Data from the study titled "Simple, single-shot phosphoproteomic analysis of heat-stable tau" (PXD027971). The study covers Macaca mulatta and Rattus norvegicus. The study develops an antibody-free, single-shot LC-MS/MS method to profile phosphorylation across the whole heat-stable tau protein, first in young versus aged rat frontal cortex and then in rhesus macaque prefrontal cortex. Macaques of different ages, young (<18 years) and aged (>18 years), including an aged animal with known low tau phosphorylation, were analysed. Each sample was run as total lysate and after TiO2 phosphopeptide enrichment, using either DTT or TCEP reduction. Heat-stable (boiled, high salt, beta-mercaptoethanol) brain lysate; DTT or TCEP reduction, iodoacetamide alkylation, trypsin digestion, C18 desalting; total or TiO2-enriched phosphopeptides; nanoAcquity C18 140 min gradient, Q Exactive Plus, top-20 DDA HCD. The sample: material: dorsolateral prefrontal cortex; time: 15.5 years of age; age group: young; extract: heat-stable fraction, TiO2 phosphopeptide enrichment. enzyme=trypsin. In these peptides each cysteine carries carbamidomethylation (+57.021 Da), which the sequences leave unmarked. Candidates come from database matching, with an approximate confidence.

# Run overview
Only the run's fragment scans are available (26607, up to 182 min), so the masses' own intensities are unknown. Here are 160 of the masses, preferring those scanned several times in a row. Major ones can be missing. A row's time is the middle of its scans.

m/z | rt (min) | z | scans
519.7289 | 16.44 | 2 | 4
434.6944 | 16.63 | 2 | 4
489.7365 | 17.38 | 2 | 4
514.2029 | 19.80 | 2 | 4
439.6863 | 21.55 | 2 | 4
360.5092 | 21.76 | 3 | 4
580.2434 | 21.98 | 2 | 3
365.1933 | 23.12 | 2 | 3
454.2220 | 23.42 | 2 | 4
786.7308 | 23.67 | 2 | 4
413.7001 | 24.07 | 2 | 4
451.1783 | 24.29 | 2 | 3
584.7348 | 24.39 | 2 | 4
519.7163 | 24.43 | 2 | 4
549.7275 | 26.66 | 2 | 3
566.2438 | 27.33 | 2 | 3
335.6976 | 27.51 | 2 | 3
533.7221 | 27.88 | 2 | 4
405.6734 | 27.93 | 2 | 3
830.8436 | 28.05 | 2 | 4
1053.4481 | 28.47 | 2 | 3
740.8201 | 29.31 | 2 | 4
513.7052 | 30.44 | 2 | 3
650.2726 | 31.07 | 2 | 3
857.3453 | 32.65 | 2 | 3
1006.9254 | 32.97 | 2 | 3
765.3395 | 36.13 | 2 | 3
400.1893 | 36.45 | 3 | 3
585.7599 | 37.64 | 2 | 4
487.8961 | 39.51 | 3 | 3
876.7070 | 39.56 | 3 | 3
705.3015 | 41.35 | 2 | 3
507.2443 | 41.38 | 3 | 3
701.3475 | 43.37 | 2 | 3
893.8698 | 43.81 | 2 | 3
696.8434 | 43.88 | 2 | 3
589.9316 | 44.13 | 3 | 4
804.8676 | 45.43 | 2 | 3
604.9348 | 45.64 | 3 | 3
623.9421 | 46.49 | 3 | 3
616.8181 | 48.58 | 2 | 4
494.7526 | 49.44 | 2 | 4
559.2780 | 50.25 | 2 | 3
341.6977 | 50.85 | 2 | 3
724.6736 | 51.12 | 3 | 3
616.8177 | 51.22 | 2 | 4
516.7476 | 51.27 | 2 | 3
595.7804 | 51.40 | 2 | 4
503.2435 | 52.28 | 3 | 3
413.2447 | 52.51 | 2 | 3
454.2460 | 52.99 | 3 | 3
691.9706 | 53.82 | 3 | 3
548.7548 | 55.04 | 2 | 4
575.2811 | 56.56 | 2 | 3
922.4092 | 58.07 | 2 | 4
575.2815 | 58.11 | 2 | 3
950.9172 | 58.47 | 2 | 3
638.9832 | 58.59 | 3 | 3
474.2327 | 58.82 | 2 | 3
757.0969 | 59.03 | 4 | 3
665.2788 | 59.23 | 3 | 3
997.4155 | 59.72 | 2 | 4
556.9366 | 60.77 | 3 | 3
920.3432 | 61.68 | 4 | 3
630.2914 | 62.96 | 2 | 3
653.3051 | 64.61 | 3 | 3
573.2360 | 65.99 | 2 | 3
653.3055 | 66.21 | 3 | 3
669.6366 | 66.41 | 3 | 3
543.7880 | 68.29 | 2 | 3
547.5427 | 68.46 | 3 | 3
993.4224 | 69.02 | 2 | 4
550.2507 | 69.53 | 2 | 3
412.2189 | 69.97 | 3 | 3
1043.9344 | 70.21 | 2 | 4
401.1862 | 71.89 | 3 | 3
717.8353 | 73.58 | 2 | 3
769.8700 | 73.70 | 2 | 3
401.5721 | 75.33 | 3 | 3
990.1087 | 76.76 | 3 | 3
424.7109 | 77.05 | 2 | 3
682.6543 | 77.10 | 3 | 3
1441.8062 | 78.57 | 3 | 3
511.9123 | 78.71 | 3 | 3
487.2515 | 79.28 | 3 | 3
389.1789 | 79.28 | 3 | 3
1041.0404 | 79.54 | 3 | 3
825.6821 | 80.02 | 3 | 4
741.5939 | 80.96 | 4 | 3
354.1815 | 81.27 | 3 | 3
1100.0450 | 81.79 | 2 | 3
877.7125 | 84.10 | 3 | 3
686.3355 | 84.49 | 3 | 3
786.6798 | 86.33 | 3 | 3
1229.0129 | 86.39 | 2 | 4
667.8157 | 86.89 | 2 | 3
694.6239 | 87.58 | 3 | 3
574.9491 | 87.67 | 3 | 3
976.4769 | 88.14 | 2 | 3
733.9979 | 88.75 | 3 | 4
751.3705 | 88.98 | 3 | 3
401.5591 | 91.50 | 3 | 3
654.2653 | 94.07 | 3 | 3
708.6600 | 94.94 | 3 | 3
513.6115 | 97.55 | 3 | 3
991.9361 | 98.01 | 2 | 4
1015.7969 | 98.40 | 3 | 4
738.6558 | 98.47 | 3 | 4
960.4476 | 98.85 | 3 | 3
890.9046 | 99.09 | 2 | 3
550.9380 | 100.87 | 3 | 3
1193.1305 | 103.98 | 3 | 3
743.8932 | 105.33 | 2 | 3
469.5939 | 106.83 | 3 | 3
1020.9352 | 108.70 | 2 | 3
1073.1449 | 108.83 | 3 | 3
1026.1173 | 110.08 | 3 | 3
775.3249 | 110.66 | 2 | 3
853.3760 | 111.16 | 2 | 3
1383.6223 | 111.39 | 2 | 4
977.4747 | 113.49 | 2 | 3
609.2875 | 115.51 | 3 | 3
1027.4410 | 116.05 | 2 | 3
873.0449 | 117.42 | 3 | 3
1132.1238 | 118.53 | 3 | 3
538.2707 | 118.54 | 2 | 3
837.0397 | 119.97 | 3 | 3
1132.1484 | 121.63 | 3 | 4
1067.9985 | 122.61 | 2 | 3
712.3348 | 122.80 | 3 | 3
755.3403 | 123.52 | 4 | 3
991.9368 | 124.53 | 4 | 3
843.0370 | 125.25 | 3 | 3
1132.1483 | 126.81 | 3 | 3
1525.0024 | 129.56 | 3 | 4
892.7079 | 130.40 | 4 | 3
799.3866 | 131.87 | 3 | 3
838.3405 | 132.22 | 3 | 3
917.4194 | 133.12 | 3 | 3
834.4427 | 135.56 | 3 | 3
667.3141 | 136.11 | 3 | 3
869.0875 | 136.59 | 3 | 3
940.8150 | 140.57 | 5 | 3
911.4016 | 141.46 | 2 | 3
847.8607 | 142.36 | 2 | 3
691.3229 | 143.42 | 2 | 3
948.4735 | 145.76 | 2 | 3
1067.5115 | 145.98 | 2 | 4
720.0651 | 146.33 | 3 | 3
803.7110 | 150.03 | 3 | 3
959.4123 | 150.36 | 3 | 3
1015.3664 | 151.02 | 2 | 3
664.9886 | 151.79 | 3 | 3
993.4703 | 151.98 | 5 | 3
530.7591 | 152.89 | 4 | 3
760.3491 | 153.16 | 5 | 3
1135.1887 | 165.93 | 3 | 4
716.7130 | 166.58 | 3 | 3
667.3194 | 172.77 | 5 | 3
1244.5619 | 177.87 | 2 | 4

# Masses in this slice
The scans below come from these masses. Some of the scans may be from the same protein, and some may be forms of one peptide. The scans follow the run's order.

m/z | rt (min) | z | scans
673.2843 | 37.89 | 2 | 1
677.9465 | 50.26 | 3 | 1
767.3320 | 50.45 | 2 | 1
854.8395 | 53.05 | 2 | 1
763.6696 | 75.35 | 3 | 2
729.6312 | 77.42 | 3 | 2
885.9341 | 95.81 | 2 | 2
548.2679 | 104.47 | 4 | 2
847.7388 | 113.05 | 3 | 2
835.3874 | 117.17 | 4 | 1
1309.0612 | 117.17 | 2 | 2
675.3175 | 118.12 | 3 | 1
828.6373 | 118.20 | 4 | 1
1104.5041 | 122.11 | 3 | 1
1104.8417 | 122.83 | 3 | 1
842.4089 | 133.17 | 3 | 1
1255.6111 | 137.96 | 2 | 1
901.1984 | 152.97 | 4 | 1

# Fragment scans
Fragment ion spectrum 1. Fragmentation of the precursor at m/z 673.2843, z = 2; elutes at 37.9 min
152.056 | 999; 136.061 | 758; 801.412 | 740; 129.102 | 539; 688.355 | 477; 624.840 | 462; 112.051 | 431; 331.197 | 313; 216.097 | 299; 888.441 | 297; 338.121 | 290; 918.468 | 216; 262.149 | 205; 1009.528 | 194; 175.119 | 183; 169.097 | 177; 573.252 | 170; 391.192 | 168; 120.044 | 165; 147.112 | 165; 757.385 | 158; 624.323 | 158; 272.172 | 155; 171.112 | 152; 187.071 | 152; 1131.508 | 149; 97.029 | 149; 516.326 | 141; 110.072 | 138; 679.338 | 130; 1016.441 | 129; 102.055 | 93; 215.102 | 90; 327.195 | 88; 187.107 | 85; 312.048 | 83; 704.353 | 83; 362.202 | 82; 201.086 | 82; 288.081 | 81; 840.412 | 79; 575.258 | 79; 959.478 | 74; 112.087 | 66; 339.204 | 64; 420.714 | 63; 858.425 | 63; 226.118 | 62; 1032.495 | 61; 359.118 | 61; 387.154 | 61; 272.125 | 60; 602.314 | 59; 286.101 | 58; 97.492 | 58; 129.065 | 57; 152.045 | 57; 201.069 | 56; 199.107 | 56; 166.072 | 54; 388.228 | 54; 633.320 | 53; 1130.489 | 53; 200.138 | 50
Leading candidate: TNSSTS(+79.97)PSLESR
P(correct): 95%
Protein: Adenomatous polyposis coli protein 2 (APC2, A0A1D5R589)
Explained peaks: 102.055 imm E | 112.087 imm R-NH3 | 175.119 y1 | 216.097 b2 | 262.149 y2 | 286.101 b3-NH3 | 391.192 y3 | 688.355 y6 | 757.385 y7-H3PO4 | 858.425 y8-H3PO4 | 1032.495 y10-H3PO4

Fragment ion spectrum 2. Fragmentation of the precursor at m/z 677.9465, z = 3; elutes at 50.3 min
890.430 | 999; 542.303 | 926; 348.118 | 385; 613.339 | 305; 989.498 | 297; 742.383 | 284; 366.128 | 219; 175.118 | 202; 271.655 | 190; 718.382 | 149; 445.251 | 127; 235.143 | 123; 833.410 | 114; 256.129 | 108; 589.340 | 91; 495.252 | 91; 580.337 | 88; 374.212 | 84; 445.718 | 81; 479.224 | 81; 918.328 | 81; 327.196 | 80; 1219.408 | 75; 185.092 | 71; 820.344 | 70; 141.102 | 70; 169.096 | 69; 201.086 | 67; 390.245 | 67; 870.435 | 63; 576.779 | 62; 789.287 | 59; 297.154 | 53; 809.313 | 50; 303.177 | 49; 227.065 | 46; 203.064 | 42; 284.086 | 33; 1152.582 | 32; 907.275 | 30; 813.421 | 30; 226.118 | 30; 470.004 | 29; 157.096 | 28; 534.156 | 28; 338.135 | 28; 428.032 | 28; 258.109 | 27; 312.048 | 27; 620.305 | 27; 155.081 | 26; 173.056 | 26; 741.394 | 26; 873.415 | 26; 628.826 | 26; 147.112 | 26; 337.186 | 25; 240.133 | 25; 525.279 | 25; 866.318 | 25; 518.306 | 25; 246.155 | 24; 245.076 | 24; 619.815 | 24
Leading candidate: SPAPGS(+79.97)PDEEDGAEAPAAGAR
P(correct): 99%
Protein: Synemin (SYNM, F7C3M5)
Explained peaks: 141.102 PA-CO internal | 155.081 PG internal | 157.096 a2 | 169.096 PA internal | 173.056 DG internal | 175.118 y1 | 185.092 b2 | 201.086 AE internal | 226.118 APG internal | 227.065 DE-H2O internal | 240.133 APA internal | 245.076 DE internal | 246.155 y2 | 256.129 b3 | 258.109 GAE internal | 271.655 y6 2+ | 297.154 PAAG internal | 303.177 y3 | 374.212 y4 | 445.251 y5 | 479.224 b6-H3PO4 | 525.279 y6-NH3 | 534.156 PGS(+79.97)PD internal | 542.303 y6 | 613.339 y7 | 742.383 y8 | 789.287 b8 | 813.421 y9 | 820.344 b9-H3PO4 | 870.435 y10 | 918.328 b9 | 1219.408 b12

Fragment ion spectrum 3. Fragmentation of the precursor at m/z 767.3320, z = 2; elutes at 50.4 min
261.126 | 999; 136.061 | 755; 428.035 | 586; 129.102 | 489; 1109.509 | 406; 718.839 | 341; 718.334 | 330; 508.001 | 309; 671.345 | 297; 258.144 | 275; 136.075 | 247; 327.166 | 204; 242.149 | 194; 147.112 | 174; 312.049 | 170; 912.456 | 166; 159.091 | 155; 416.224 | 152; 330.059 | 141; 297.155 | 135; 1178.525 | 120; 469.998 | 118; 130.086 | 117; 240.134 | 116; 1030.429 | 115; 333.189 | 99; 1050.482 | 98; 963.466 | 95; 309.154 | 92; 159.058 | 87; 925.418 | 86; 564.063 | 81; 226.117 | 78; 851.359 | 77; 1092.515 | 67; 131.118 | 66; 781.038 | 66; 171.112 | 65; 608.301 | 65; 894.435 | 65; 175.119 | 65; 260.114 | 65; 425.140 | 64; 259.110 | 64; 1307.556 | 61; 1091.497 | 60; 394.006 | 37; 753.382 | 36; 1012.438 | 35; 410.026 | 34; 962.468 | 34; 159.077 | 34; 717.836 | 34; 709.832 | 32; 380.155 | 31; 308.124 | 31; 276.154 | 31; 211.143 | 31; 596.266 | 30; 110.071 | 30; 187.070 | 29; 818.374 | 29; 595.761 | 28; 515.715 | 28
Leading candidate: KES(+79.97)PSSTESSTWK
P(correct): 90%
Protein: CRACD like (CRACDL, A0A1D5Q703)
Explained peaks: 129.102 y1-H2O | 130.086 y1-NH3 | 147.112 y1 | 159.091 imm W | 240.134 b2-H2O | 258.144 b2 | 327.166 b3-H3PO4 | 333.189 y2 | 416.224 y3-H2O | 425.140 b3 | 608.301 y5 | 718.334 precursor-H3PO4 2+ | 718.839 precursor-H3PO4 2+ M+1 | 925.418 y8 | 1091.497 y10-H2O | 1109.509 y10 | 1178.525 y11-H3PO4 | 1307.556 y12-H3PO4

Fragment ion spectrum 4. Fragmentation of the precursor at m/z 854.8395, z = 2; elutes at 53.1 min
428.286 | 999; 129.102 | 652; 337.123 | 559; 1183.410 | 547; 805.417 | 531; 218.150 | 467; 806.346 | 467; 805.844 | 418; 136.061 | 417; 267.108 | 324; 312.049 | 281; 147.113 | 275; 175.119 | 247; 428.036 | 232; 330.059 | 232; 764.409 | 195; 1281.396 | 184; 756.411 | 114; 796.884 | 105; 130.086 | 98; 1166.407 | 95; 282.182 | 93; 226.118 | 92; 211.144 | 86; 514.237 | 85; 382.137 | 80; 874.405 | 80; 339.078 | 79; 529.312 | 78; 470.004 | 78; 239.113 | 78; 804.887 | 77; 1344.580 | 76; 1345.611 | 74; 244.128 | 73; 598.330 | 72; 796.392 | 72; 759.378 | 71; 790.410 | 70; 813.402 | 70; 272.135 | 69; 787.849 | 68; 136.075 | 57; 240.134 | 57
Leading candidate: HEDGTQS(+79.97)DSEDPLAK
P(correct): 50%
Other contenders: HEDGT(+79.97)QSDSEDPLAK (45%)
Protein: FHA domain-containing protein (EGK_18602, G7MWJ0)
Explained peaks (first sequence): 129.102 y1-H2O | 130.086 y1-NH3 | 147.113 y1 | 211.144 PL internal | 218.150 y2 | 239.113 a2 | 267.108 b2 | 282.182 PLA internal | 382.137 b3 | 428.286 y4 | 759.378 y7 | 805.844 precursor-H3PO4 2+ | 806.346 precursor-H3PO4 2+ M+1 | 874.405 y8 | 1183.410 b11-H3PO4 | 1281.396 b11 | 1344.580 y13-H3PO4

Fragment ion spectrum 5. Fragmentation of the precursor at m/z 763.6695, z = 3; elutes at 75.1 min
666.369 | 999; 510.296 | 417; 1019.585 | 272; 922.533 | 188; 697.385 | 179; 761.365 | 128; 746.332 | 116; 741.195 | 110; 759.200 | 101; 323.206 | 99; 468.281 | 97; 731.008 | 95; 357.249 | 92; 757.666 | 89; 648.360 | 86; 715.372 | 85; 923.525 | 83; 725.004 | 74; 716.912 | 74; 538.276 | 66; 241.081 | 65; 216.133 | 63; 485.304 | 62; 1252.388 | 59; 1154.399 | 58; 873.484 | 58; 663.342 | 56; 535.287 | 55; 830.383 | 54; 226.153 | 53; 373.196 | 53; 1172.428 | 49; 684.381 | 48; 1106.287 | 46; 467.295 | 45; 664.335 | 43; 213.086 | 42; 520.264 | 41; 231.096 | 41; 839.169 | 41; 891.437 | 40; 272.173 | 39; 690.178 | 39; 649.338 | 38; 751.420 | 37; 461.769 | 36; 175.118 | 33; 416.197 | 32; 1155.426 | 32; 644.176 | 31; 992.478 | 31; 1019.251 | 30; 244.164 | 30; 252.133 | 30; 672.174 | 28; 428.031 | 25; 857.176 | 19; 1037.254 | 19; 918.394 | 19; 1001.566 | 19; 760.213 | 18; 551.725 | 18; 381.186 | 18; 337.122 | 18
Leading candidate: GPT(+79.97)GPAGECS(+79.97)VPPRSAFSAKR
P(correct): 40%
Protein: C1q and TNF related 5 (C1QTNF5, A0A5F8A1U9), if the peptide is right
Explained peaks: 461.769 y8 2+ | 510.296 y9 2+ | 757.666 precursor-H2O 3+ | 922.533 y8 | 1001.566 y9-H2O | 1019.585 y9

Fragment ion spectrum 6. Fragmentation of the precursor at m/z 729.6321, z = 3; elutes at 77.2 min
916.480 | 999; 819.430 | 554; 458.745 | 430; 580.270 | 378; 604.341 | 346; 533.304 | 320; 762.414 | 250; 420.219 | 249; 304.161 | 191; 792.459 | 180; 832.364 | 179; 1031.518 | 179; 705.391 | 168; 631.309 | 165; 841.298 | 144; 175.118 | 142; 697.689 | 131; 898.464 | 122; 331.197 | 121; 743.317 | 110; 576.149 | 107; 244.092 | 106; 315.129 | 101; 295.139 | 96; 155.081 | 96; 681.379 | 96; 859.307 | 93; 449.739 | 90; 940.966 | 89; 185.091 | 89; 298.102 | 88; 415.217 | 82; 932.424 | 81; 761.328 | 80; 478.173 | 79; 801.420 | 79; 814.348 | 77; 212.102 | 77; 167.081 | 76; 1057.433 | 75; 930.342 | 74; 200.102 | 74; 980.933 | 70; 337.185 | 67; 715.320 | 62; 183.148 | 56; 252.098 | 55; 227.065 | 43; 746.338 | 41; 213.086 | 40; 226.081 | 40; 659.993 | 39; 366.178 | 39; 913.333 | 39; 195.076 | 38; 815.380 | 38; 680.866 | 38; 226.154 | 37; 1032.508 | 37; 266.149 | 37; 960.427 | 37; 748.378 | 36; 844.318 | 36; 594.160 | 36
Leading candidate: EMS(+79.97)PS(+79.97)PPAAQDPGGTALSSAR
P(correct): 99%
Protein: FHA domain-containing protein (EGK_18602, G7MWJ0)
Explained peaks: 155.081 PG internal | 175.118 y1 | 185.091 DP-CO internal | 200.102 AQ internal | 212.102 PGG internal | 213.086 DP internal | 244.092 QD internal | 266.149 PPA internal | 315.129 AQD internal | 337.185 PPAA internal | 420.219 y4 | 449.739 y10-H2O 2+ | 458.745 y10 2+ | 533.304 y5 | 580.270 PPAAQD internal | 594.160 b5-H3PO4 | 604.341 y6 | 705.391 y7 | 748.378 y16 2+ | 762.414 y8 | 801.420 y9-H2O | 819.430 y9 | 859.307 b8-H3PO4 | 898.464 y10-H2O | 916.480 y10 | 930.342 b9-H3PO4 | 1031.518 y11

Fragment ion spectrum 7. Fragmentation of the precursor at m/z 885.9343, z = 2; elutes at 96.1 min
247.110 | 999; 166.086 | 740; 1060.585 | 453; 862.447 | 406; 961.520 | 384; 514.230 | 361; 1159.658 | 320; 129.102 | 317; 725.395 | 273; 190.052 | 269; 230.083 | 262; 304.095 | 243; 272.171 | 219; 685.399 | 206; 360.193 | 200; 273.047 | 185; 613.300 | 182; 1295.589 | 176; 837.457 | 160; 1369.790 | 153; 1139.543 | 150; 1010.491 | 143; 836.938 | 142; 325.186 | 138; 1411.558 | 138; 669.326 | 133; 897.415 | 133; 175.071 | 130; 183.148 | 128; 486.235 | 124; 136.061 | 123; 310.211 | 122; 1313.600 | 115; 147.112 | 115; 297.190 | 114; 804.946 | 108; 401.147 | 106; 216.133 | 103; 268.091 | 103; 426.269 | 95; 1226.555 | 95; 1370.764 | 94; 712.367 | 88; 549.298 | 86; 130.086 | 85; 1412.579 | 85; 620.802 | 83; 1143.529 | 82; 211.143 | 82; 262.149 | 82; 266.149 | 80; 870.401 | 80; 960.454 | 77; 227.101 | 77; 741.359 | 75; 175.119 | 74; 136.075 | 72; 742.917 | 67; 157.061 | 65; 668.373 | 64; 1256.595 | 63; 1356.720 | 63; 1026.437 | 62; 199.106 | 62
Leading candidate: (+42.01)-M(+15.99)NPIVVVHGGGAGPIS(+79.97)K
P(correct): 99%
Protein: Isoaspartyl peptidase/L-asparaginase (ASRGL1, F6SYY2)
Explained peaks: 129.102 y1-H2O | 130.086 y1-NH3 | 147.112 y1 | 190.052 b1 | 216.133 y2-H3PO4 | 304.095 b2 | 310.211 PIV internal | 325.186 NPI internal | 401.147 b3 | 426.269 y4-H3PO4 | 486.235 a4 | 514.230 b4 | 549.298 b5-CH4SO | 613.300 b5 | 620.802 y13-NH3 2+ | 668.373 y8-H3PO4 | 685.399 y15-H3PO4 2+ | 712.367 b6 | 725.395 y9-H3PO4 | 836.938 precursor-H3PO4 2+ | 862.447 y10-H3PO4 | 961.520 y11-H3PO4 | 1060.585 y12-H3PO4 | 1159.658 y13-H3PO4 | 1369.790 y15-H3PO4

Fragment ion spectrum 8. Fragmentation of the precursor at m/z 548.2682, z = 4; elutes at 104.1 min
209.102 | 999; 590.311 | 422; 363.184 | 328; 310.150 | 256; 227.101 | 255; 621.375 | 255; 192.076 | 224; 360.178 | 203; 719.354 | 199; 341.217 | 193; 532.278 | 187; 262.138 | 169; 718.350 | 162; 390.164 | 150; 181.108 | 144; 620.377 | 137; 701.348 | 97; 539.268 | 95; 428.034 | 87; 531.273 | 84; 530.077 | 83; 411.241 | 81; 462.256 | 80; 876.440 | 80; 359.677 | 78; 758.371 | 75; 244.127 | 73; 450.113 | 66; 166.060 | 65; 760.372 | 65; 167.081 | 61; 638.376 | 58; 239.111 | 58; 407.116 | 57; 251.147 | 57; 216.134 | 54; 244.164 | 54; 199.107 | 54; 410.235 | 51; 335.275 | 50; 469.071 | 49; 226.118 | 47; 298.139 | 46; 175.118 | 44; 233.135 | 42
Leading candidate: AHTPQS(+79.97)PHKHLGTQGAVTDK
P(correct): 85%
Protein: IQ motif and SEC7 domain-containing protein 3 (IQSEC3, F7HP69)
Explained peaks: 181.108 a2 | 199.107 TP internal | 209.102 b2 | 226.118 PQ internal | 239.111 HT internal | 244.127 y2-H2O | 251.147 HL internal | 262.138 y2 | 310.150 b3 | 363.184 y3 | 462.256 y4 | 590.311 y6 | 701.348 y7-NH3 | 876.440 y9

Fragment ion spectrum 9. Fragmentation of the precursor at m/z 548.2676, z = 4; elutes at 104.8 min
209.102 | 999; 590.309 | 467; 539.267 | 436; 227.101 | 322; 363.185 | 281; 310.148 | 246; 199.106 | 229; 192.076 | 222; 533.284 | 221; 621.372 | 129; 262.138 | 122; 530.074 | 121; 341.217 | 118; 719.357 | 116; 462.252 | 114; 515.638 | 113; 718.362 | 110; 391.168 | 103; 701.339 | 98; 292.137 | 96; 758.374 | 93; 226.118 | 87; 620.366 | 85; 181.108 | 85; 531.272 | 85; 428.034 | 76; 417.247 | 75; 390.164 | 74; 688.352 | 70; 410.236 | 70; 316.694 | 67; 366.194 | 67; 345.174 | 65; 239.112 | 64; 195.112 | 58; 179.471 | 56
The same precursor as scan 8. Recurring here: that scan's b2, b3, y2, y3, y4 and y6.
Leading candidate: AHTPQS(+79.97)PHKHLGTQGAVTDK
P(correct): 80%
Other contenders: AHTPQSPHKHLGT(+79.97)QGAVTDK (10%)
Protein: IQ motif and SEC7 domain-containing protein 3 (IQSEC3, F7HP69)
Explained peaks (first sequence): 181.108 a2 | 199.106 TP internal | 209.102 b2 | 226.118 PQ internal | 239.112 HT internal | 262.138 y2 | 292.137 b3-H2O | 310.148 b3 | 345.174 y3-H2O | 363.185 y3 | 462.252 y4 | 533.284 y5 | 590.309 y6 | 701.339 b7-H3PO4 | 718.362 y7

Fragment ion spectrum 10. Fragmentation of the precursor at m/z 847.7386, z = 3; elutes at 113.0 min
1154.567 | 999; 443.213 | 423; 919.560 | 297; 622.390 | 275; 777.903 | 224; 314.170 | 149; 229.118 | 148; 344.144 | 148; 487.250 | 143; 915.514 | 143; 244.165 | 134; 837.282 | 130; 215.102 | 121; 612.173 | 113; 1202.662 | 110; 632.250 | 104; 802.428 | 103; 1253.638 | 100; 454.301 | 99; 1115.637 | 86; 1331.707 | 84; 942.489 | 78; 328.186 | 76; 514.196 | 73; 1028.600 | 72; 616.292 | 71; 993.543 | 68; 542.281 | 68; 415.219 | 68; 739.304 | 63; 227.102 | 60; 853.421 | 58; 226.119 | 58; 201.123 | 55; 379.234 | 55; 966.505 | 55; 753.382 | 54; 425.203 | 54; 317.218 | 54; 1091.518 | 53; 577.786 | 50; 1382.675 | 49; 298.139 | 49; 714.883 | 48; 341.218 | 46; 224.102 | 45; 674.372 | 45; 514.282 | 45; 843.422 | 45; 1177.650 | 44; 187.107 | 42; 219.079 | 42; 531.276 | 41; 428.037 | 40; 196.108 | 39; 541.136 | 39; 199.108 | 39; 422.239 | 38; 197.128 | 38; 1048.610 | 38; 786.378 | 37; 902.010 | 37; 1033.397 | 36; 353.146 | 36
Leading candidate: M(+15.99)S(+79.97)PEAPQPVIAM(+15.99)EEPTVPAPLPK
P(correct): 90%
Protein: Hematopoietic lineage cell-specific protein (HCLS1, F7FS66)
Explained peaks: 244.165 y2 | 298.139 PEA internal | 379.234 PAPL internal | 422.239 PQPV internal | 454.301 y4 | 514.196 b5-H3PO4 | 541.136 b4 | 612.173 b5 | 622.390 y6 | 739.304 b7-H3PO4 | 837.282 b7 | 919.560 y9 | 1033.397 b9 | 1048.610 y10 | 1177.650 y11

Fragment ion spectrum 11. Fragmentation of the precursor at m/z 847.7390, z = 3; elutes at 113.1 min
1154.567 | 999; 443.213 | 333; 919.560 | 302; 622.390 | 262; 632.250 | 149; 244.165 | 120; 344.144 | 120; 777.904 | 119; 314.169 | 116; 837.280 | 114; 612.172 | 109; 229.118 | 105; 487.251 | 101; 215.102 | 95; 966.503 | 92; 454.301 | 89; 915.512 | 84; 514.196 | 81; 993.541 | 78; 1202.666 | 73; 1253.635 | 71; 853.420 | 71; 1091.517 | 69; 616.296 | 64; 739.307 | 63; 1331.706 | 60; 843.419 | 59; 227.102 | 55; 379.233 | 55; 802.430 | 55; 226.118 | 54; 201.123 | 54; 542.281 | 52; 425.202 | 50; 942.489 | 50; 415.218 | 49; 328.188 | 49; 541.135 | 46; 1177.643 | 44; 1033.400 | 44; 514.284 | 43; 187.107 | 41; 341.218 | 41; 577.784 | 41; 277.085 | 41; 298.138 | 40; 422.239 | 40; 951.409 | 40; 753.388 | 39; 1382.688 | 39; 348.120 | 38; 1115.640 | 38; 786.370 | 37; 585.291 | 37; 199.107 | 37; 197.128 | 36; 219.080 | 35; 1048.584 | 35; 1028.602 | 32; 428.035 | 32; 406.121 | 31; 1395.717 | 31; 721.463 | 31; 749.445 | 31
Same precursor as scan 10 and at about the same time. Recurring here: scan 10's b5, b7, b9, y2, y4, y6, y9 and y11.
Leading candidate: M(+15.99)S(+79.97)PEAPQPVIAM(+15.99)EEPTVPAPLPK
P(correct): 99%
Protein: Hematopoietic lineage cell-specific protein (HCLS1, F7FS66)
Explained peaks: 244.165 y2 | 298.138 PEA internal | 348.120 AM(+15.99)E internal | 379.233 PAPL internal | 422.239 PQPV internal | 454.301 y4 | 514.196 b5-H3PO4 | 541.135 b4 | 612.172 b5 | 622.390 y6 | 721.463 y7 | 739.307 b7-H3PO4 | 837.280 b7 | 919.560 y9 | 1033.400 b9 | 1177.643 y11 | 1395.717 y13

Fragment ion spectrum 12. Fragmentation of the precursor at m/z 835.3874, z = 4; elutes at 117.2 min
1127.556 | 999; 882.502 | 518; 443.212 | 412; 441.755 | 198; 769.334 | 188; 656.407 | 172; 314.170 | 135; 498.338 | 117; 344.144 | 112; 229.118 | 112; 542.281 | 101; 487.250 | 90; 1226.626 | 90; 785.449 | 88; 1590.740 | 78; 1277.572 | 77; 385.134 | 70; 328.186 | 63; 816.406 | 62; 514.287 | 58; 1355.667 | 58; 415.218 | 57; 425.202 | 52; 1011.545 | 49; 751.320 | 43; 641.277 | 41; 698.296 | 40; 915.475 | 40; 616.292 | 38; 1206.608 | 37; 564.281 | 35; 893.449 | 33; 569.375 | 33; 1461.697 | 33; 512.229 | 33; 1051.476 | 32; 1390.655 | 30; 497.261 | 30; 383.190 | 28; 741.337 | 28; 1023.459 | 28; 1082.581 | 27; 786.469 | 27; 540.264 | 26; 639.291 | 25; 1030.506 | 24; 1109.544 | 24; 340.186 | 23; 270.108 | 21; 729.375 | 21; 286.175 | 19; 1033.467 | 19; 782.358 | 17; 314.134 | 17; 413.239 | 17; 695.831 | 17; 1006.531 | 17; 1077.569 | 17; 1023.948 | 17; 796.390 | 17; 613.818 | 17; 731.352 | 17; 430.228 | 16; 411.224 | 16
Leading candidate: AS(+79.97)LEEEGAPGDDPSGRPATPELAEPESAPILR
P(correct): 65%
Other contenders: ASLEEEGAPGDDPSGRPAT(+79.97)PELAEPESAPILR (20%); ASLEEEGAPGDDPS(+79.97)GRPATPELAEPESAPILR (5%)
Protein: CRACD like (CRACDL, A0A1D5Q703)
Explained peaks (first sequence): 270.108 PGD internal | 314.134 PES internal | 340.186 PEL internal | 383.190 b4-H3PO4 | 385.134 PGDD internal | 411.224 PELA internal | 441.755 y8 2+ | 498.338 y4 | 512.229 b5-H3PO4 | 540.264 PELAE internal | 569.375 y5 | 641.277 b6-H3PO4 | 656.407 y6 | 698.296 b7-H3PO4 | 769.334 b8-H3PO4 | 785.449 y7 | 882.502 y8 | 1011.545 y9 | 1023.459 b21-H3PO4 2+ | 1082.581 y10
Probably mixed in: VDVEVPDVSLEGPEGK/2 at m/z 834.92, with 314.170 b3 | 430.228 y4 | 443.212 b4 | 487.250 y5 | 542.281 b5 | 616.292 y6 | 729.375 y7 | 816.406 y8 | 915.475 y9 | 1030.506 y10 | 1127.556 y11 | 1226.626 y12 | 1355.667 y13

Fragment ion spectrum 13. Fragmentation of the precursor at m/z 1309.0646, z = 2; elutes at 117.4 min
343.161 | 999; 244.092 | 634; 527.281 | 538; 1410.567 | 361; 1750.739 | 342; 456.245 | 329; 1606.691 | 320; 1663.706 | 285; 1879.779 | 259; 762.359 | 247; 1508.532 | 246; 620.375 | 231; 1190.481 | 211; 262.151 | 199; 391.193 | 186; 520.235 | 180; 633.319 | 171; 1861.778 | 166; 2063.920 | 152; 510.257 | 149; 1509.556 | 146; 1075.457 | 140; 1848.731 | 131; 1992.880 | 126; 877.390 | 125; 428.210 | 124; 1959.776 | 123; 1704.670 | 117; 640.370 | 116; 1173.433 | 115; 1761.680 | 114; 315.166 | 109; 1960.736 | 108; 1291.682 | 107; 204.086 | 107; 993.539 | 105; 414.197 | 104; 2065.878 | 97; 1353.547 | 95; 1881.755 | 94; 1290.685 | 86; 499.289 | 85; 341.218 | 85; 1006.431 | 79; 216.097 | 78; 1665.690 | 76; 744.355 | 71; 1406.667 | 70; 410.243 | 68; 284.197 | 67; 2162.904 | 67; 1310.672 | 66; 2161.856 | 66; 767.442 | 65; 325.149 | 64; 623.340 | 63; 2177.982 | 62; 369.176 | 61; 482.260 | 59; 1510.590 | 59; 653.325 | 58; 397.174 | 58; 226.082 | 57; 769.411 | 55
Leading candidate: NEVIAIESGPVGYDS(+79.97)EDELEESR
P(correct): 99%
Protein: CRACD like (CRACDL, A0A1D5Q703)
Explained peaks: 216.097 a2 | 226.082 b2-H2O | 244.092 b2 | 262.151 y2 | 284.197 VIA internal | 315.166 a3 | 325.149 b3-H2O | 343.161 b3 | 391.193 y3 | 456.245 b4 | 499.289 a5 | 510.257 b5-NH3 | 520.235 y4 | 527.281 b5 | 623.340 b6-NH3 | 633.319 y5 | 640.370 b6 | 744.355 y6-H2O | 762.359 y6 | 769.411 b7 | 877.390 y7 | 1006.431 y8 | 1075.457 y9-H3PO4 | 1173.433 y9 | 1190.481 y10-H3PO4 | 1353.547 y11-H3PO4 | 1410.567 y12-H3PO4 | 1508.532 y12 | 1606.691 y14-H3PO4 | 1663.706 y15-H3PO4 | 1704.670 y14 | 1750.739 y16-H3PO4 | 1761.680 y15 | 1879.779 y17-H3PO4 | 1960.736 y17-NH3 | 1992.880 y18-H3PO4

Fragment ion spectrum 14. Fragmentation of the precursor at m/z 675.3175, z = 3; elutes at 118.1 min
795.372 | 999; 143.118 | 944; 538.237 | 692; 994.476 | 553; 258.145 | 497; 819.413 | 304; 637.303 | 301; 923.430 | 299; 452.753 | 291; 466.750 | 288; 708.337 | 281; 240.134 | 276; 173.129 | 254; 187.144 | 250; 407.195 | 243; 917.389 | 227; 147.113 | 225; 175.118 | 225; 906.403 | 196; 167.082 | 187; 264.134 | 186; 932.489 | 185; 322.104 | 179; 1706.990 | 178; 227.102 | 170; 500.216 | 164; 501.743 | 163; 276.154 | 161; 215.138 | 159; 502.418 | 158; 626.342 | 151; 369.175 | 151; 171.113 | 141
Leading candidate: GIS(+79.97)LSHQNLAQSAVMMEK
P(correct): 85%
Other contenders: GISLS(+79.97)HQNLAQSAVMMEK (15%)
Protein: CRACD like (CRACDL, A0A1D5Q703)
Explained peaks (first sequence): 143.118 a2 | 147.113 y1 | 171.113 b2 | 240.134 b3-H3PO4 | 258.145 y2-H2O | 276.154 y2 | 407.195 y3 | 466.750 b9-H3PO4 2+ | 637.303 y5 | 708.337 y6 | 795.372 y7 | 819.413 b8-H3PO4 | 906.403 y8-NH3 | 917.389 b8 | 923.430 y8 | 932.489 b9-H3PO4 | 994.476 y9

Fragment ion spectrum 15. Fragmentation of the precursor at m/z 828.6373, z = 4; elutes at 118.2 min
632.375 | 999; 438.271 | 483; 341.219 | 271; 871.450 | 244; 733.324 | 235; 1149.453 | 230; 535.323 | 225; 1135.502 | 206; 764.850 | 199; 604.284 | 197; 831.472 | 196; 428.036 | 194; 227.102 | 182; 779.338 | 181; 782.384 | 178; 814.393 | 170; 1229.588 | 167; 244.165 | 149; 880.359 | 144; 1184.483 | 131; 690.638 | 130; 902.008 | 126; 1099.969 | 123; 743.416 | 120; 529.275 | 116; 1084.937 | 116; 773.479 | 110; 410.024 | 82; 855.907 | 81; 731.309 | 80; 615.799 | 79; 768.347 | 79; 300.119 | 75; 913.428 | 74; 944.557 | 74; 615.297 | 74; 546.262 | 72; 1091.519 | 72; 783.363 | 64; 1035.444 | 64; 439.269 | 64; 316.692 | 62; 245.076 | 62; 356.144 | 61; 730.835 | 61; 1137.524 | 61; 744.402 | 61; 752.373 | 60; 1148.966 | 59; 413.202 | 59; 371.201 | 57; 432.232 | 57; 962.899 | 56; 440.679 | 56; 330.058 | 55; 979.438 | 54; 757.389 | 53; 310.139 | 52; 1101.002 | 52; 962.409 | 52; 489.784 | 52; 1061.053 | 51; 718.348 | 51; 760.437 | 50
Leading candidate: RVDEFPVRDDPSDVT(+79.97)DEDEALAQPPPPPK
P(correct): 85%
Other contenders: RVDEFPVRDDPS(+79.97)DVTDEDEALAQPPPPPK (10%)
Protein: Rab-like protein 6 (C9orf86, I0FT90)
Explained peaks (first sequence): 244.165 y2 | 245.076 DE internal | 300.119 DPS internal | 316.692 y6 2+ | 341.219 y3 | 371.201 b3 | 438.271 y4 | 535.323 y5 | 615.297 b10 2+ | 615.799 b10 2+ M+1 | 632.375 y6 | 743.416 y7-NH3 | 752.373 y14 2+ | 760.437 y7 | 764.850 b13 2+ | 814.393 b14 2+ | 831.472 y8 | 855.907 b15-H3PO4 2+ | 913.428 b16-H3PO4 2+ | 944.557 y9 | 962.409 b16 2+ | 1035.444 b18-H3PO4 2+ | 1099.969 b19-H3PO4 2+ | 1135.502 b20-H3PO4 2+ | 1148.966 b19 2+ | 1184.483 b20 2+ | 1229.588 b10

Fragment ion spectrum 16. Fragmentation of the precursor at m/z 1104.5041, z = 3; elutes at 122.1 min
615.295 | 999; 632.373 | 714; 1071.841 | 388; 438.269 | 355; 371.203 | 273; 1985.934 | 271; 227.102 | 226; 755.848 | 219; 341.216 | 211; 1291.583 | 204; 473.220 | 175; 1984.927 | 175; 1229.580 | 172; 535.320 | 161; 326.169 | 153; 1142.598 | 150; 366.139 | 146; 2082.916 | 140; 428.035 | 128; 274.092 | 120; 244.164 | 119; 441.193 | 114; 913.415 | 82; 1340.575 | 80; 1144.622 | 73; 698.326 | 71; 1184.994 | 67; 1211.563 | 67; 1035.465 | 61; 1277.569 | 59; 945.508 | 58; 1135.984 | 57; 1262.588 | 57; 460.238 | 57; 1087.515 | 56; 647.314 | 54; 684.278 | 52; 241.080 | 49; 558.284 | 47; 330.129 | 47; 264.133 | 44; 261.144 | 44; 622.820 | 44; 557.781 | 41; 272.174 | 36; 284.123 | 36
The same neutral mass as scan 15, at another charge, but 4 min later. A modification may sit on another residue here, which would move the fragments between the two sites. Recurring here: scan 15's b3, b10, b10 2+, y2, y3, y4, y5 and y6.
Leading candidate: RVDEFPVRDDPS(+79.97)DVTDEDEALAQPPPPPK
P(correct): 90%
Protein: Rab-like protein 6 (C9orf86, I0FT90)
Explained peaks: 244.164 y2 | 341.216 y3 | 371.203 b3 | 438.269 y4 | 535.320 y5 | 557.781 b9 2+ | 558.284 b9 2+ M+1 | 615.295 b10 2+ | 632.373 y6 | 647.314 b5 | 698.326 b12-H3PO4 2+ | 755.848 b13-H3PO4 2+ | 913.415 b16-H3PO4 2+ | 1035.465 b18-H3PO4 2+ | 1071.841 precursor-H3PO4 3+ | 1144.622 y11 | 1211.563 b10-H2O | 1229.580 b10 | 1291.583 b23-H3PO4 2+ | 1340.575 b23 2+ | 1984.927 y19-H3PO4 | 1985.934 y19-H3PO4 M+1 | 2082.916 y19

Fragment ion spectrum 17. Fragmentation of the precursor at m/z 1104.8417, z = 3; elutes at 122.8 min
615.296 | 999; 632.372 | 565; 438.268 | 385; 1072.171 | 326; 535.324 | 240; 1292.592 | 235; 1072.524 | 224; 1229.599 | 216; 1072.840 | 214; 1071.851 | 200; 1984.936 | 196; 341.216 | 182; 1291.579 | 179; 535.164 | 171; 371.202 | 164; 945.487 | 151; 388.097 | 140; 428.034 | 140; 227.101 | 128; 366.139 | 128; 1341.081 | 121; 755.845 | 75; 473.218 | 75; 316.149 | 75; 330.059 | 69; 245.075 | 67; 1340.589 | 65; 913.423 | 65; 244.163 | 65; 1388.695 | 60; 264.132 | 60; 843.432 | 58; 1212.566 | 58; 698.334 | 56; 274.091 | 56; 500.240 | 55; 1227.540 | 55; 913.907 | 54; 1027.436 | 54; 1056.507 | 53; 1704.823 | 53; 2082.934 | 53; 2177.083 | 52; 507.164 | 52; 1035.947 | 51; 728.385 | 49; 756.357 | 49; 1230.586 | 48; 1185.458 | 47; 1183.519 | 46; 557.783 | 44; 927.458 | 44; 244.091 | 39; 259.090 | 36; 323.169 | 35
Leading candidate: RVDEFPVRDDPS(+79.97)DVTDEDEALAQPPPPPK as its M+1 isotope
P(correct): 98%
Protein: Rab-like protein 6 (C9orf86, I0FT90)
Explained peaks: 244.163 y2 | 245.075 DE internal | 316.149 DVT internal | 323.169 QPP internal | 341.216 y3 | 371.202 b3 | 438.268 y4 | 500.240 b4 | 535.324 y5 | 557.783 b9 2+ | 615.296 b10 2+ | 632.372 y6 | 698.334 b12-H3PO4 2+ | 755.845 b13-H3PO4 2+ | 843.432 b7 | 913.423 b16-H3PO4 2+ | 1071.851 precursor-H3PO4 3+ | 1212.566 b10-NH3 | 1227.540 b22-H3PO4 2+ | 1229.599 b10 | 1291.579 b23-H3PO4 2+ | 1388.695 y13 | 1984.936 y19-H3PO4 | 2082.934 y19

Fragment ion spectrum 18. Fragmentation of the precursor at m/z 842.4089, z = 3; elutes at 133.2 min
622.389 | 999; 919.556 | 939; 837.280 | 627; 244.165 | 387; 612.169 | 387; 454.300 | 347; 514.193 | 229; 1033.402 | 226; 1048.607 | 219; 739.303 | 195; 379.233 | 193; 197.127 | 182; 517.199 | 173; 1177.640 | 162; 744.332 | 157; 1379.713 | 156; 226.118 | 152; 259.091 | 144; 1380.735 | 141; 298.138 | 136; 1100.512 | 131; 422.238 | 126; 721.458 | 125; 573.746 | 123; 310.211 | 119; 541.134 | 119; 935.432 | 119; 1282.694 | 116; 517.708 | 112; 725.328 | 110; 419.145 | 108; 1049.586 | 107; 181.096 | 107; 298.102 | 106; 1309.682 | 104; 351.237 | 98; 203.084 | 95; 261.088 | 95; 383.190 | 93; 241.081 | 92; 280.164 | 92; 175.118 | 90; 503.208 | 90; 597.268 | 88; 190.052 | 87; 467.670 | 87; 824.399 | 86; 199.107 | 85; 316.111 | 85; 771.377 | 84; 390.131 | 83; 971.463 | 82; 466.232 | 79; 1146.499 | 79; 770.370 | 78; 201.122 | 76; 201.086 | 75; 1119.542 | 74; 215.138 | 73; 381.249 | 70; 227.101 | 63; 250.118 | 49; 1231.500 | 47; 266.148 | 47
Relative to scan 10, the neutral mass is about 15.99 Da lighter. The peaks in common include scan 10's b7, b9, y2, y4, y6, y9, y10 and y11.
Leading candidate: M(+15.99)S(+79.97)PEAPQPVIAMEEPTVPAPLPK
P(correct): 99%
Protein: Hematopoietic lineage cell-specific protein (HCLS1, F7FS66)
Explained peaks: 181.096 PT-H2O internal | 197.127 PV internal | 199.107 PT internal | 201.086 EA internal | 201.122 TV internal | 203.084 AM internal | 226.118 PQ internal | 227.101 PE internal | 241.081 EE-H2O internal | 244.165 y2 | 259.091 EE internal | 261.088 ME internal | 266.148 PAP internal | 298.138 PEA internal | 310.211 PVI internal | 379.233 PAPL internal | 381.249 PVIA internal | 390.131 MEE internal | 422.238 PQPV internal | 454.300 y4 | 514.193 b5-H3PO4 | 541.134 b4 | 612.169 b5 | 622.389 y6 | 721.458 y7 | 739.303 b7-H3PO4 | 837.280 b7 | 919.556 y9 | 935.432 b9-H3PO4 | 1033.402 b9 | 1048.607 y10 | 1119.542 b11-H3PO4 | 1177.640 y11 | 1379.713 y13

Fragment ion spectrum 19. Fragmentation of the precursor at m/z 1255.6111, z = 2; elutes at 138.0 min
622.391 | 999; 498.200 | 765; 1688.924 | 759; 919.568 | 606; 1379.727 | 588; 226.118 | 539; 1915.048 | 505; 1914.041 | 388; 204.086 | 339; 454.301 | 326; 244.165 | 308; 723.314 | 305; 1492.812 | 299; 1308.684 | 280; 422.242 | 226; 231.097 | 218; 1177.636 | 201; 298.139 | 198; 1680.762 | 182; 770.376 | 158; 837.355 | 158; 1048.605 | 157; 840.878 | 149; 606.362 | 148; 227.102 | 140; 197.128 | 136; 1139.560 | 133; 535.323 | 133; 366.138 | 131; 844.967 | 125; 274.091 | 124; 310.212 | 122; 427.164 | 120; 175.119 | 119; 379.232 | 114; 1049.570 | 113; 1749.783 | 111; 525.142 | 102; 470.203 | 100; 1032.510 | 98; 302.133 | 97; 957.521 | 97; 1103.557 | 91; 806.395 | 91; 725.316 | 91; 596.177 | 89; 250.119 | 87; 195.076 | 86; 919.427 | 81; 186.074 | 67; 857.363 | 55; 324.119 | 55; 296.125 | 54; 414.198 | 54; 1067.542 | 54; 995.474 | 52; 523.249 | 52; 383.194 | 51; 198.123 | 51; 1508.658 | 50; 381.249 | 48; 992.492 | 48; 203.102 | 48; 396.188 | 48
Leading candidate: MS(+79.97)PEAPQPVIAMEEPTVPAPLPK as its M+1 isotope
P(correct): 99%
Protein: Hematopoietic lineage cell-specific protein (HCLS1, F7FS66)
Explained peaks: 197.128 PV internal | 198.123 PQ-CO internal | 226.118 PQ internal | 227.102 PE internal | 244.165 y2 | 298.139 PEA internal | 310.212 PVI internal | 379.232 PAPL internal | 381.249 PVIA internal | 422.242 PQPV internal | 427.164 b4-H3PO4 | 454.301 y4 | 498.200 b5-H3PO4 | 523.249 PEAPQ internal | 525.142 b4 | 535.323 PQPVI internal | 596.177 b5 | 606.362 PQPVIA internal | 622.391 y6 | 723.314 b7-H3PO4 | 844.967 y16 2+ | 919.427 b9-H3PO4 | 919.568 y9 | 957.521 y18 2+ | 1032.510 b10-H3PO4 | 1048.605 y10 | 1103.557 b11-H3PO4 | 1177.636 y11 | 1308.684 y12 | 1379.727 y13 | 1492.812 y14 | 1688.924 y16 | 1914.041 y18 | 1915.048 y18 M+1

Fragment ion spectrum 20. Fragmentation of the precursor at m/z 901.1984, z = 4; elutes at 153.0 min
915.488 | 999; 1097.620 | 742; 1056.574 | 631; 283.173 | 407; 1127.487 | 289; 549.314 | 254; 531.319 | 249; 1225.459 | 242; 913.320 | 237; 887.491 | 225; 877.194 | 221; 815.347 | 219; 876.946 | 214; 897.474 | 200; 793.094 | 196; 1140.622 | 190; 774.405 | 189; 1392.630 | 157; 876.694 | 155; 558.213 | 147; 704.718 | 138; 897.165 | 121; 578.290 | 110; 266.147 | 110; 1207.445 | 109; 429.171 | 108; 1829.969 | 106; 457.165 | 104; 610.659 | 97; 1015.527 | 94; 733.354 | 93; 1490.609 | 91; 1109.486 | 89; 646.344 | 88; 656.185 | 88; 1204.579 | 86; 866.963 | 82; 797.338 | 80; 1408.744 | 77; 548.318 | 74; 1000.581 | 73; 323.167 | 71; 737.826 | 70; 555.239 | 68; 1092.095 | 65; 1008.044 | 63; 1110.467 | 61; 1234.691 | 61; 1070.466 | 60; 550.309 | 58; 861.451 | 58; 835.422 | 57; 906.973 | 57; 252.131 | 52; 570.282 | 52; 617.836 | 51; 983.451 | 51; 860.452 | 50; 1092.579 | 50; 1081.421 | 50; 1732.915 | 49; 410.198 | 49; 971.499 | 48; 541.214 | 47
Leading candidate: (-17.03)-QES(+79.97)FTKEPASGPPAPGKPPNISSHPLLQDLAATR
P(correct): 75%
Other contenders: (-17.03)-QESFT(+79.97)KEPASGPPAPGKPPNISSHPLLQDLAATR (25%)
Protein: FHA domain-containing protein (EGK_18602, G7MWJ0)
Explained peaks (first sequence): 252.131 GPP internal | 266.147 PPA internal | 283.173 PGK internal | 323.167 GPPA internal | 410.198 PASGP internal | 457.165 b7 2+ | 531.319 y5 | 541.214 b9 2+ | 548.318 PPAPGK internal | 549.314 y10 2+ | 558.213 b5-H3PO4 | 610.659 y17 3+ | 617.836 y11 2+ | 646.344 y6 | 656.185 b5 | 704.718 y20 3+ | 774.405 y7 | 793.094 y23 3+ | 815.347 b7-H3PO4 | 866.963 y16 2+ | 876.694 precursor-H3PO4 4+ | 876.946 precursor-H3PO4 4+ M+1 | 877.194 precursor-H3PO4 4+ M+2 | 887.491 y8 | 906.973 y17-NH3 2+ | 913.320 b7 | 915.488 y17 2+ | 983.451 b9-H3PO4 | 1000.581 y9 | 1008.044 y19 2+ | 1056.574 y20 2+ | 1070.466 b10-H3PO4 | 1081.421 b9 | 1092.095 y21 2+ | 1097.620 y10 | 1127.487 b11-H3PO4 | 1140.622 y22 2+ | 1207.445 b11-H2O | 1225.459 b11 | 1234.691 y11 | 1392.630 b14-H3PO4 | 1408.744 y13 | 1490.609 b14 | 1732.915 y16 | 1829.969 y17

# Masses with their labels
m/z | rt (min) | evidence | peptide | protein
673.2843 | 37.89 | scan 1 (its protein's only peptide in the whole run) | TNSSTS(+79.97)PSLESR | APC2 (rests on one peptide)
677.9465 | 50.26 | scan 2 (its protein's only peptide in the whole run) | SPAPGS(+79.97)PDEEDGAEAPAAGAR | SYNM (rests on one peptide)
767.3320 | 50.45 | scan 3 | KES(+79.97)PSSTESSTWK | CRACDL
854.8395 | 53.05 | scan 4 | HEDGTQS(+79.97)DSEDPLAK (site uncertain) | FHA domain-containing protein (G7MWJ0)
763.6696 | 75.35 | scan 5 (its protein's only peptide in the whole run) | GPT(+79.97)GPAGECS(+79.97)VPPRSAFSAKR (only a guess) | C1QTNF5, if the peptide is right (rests on one peptide)
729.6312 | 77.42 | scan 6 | EMS(+79.97)PS(+79.97)PPAAQDPGGTALSSAR | FHA domain-containing protein (G7MWJ0)
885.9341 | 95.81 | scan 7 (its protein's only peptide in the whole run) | (+42.01)-M(+15.99)NPIVVVHGGGAGPIS(+79.97)K | ASRGL1 (rests on one peptide)
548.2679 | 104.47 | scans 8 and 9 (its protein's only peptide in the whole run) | AHTPQS(+79.97)PHKHLGTQGAVTDK | IQSEC3 (rests on one peptide)
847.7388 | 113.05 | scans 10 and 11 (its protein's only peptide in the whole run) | M(+15.99)S(+79.97)PEAPQPVIAM(+15.99)EEPTVPAPLPK | HCLS1 (rests on one peptide)
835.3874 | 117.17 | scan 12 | AS(+79.97)LEEEGAPGDDPSGRPATPELAEPESAPILR (site uncertain) | CRACDL
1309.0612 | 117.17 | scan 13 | NEVIAIESGPVGYDS(+79.97)EDELEESR | CRACDL
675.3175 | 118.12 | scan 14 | GIS(+79.97)LSHQNLAQSAVMMEK (site uncertain) | CRACDL
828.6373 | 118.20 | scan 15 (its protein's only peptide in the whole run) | RVDEFPVRDDPSDVT(+79.97)DEDEALAQPPPPPK (site uncertain) | C9orf86 (rests on one peptide)
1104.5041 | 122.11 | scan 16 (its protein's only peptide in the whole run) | RVDEFPVRDDPS(+79.97)DVTDEDEALAQPPPPPK | C9orf86 (rests on one peptide)
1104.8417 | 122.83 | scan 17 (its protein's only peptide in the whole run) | RVDEFPVRDDPS(+79.97)DVTDEDEALAQPPPPPK as its M+1 isotope | C9orf86 (rests on one peptide)
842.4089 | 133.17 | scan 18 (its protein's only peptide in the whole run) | M(+15.99)S(+79.97)PEAPQPVIAMEEPTVPAPLPK | HCLS1 (rests on one peptide)
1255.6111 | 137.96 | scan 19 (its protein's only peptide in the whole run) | MS(+79.97)PEAPQPVIAMEEPTVPAPLPK as its M+1 isotope | HCLS1 (rests on one peptide)
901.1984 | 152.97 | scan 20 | (-17.03)-QES(+79.97)FTKEPASGPPAPGKPPNISSHPLLQDLAATR (site uncertain) | FHA domain-containing protein (G7MWJ0)

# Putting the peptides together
- Scans 3, 12, 13 and 14: 4 peptides of CRACD like (CRACDL, A0A1D5Q703). These scans cover residues 71-83, 89-111, 348-379 and 1001-1018 of its 1055 residues.
- Scans 4, 6 and 20: 3 peptides of FHA domain-containing protein (EGK_18602, G7MWJ0). These scans cover residues 355-369, 867-900 and 985-1005 of its 1590 residues.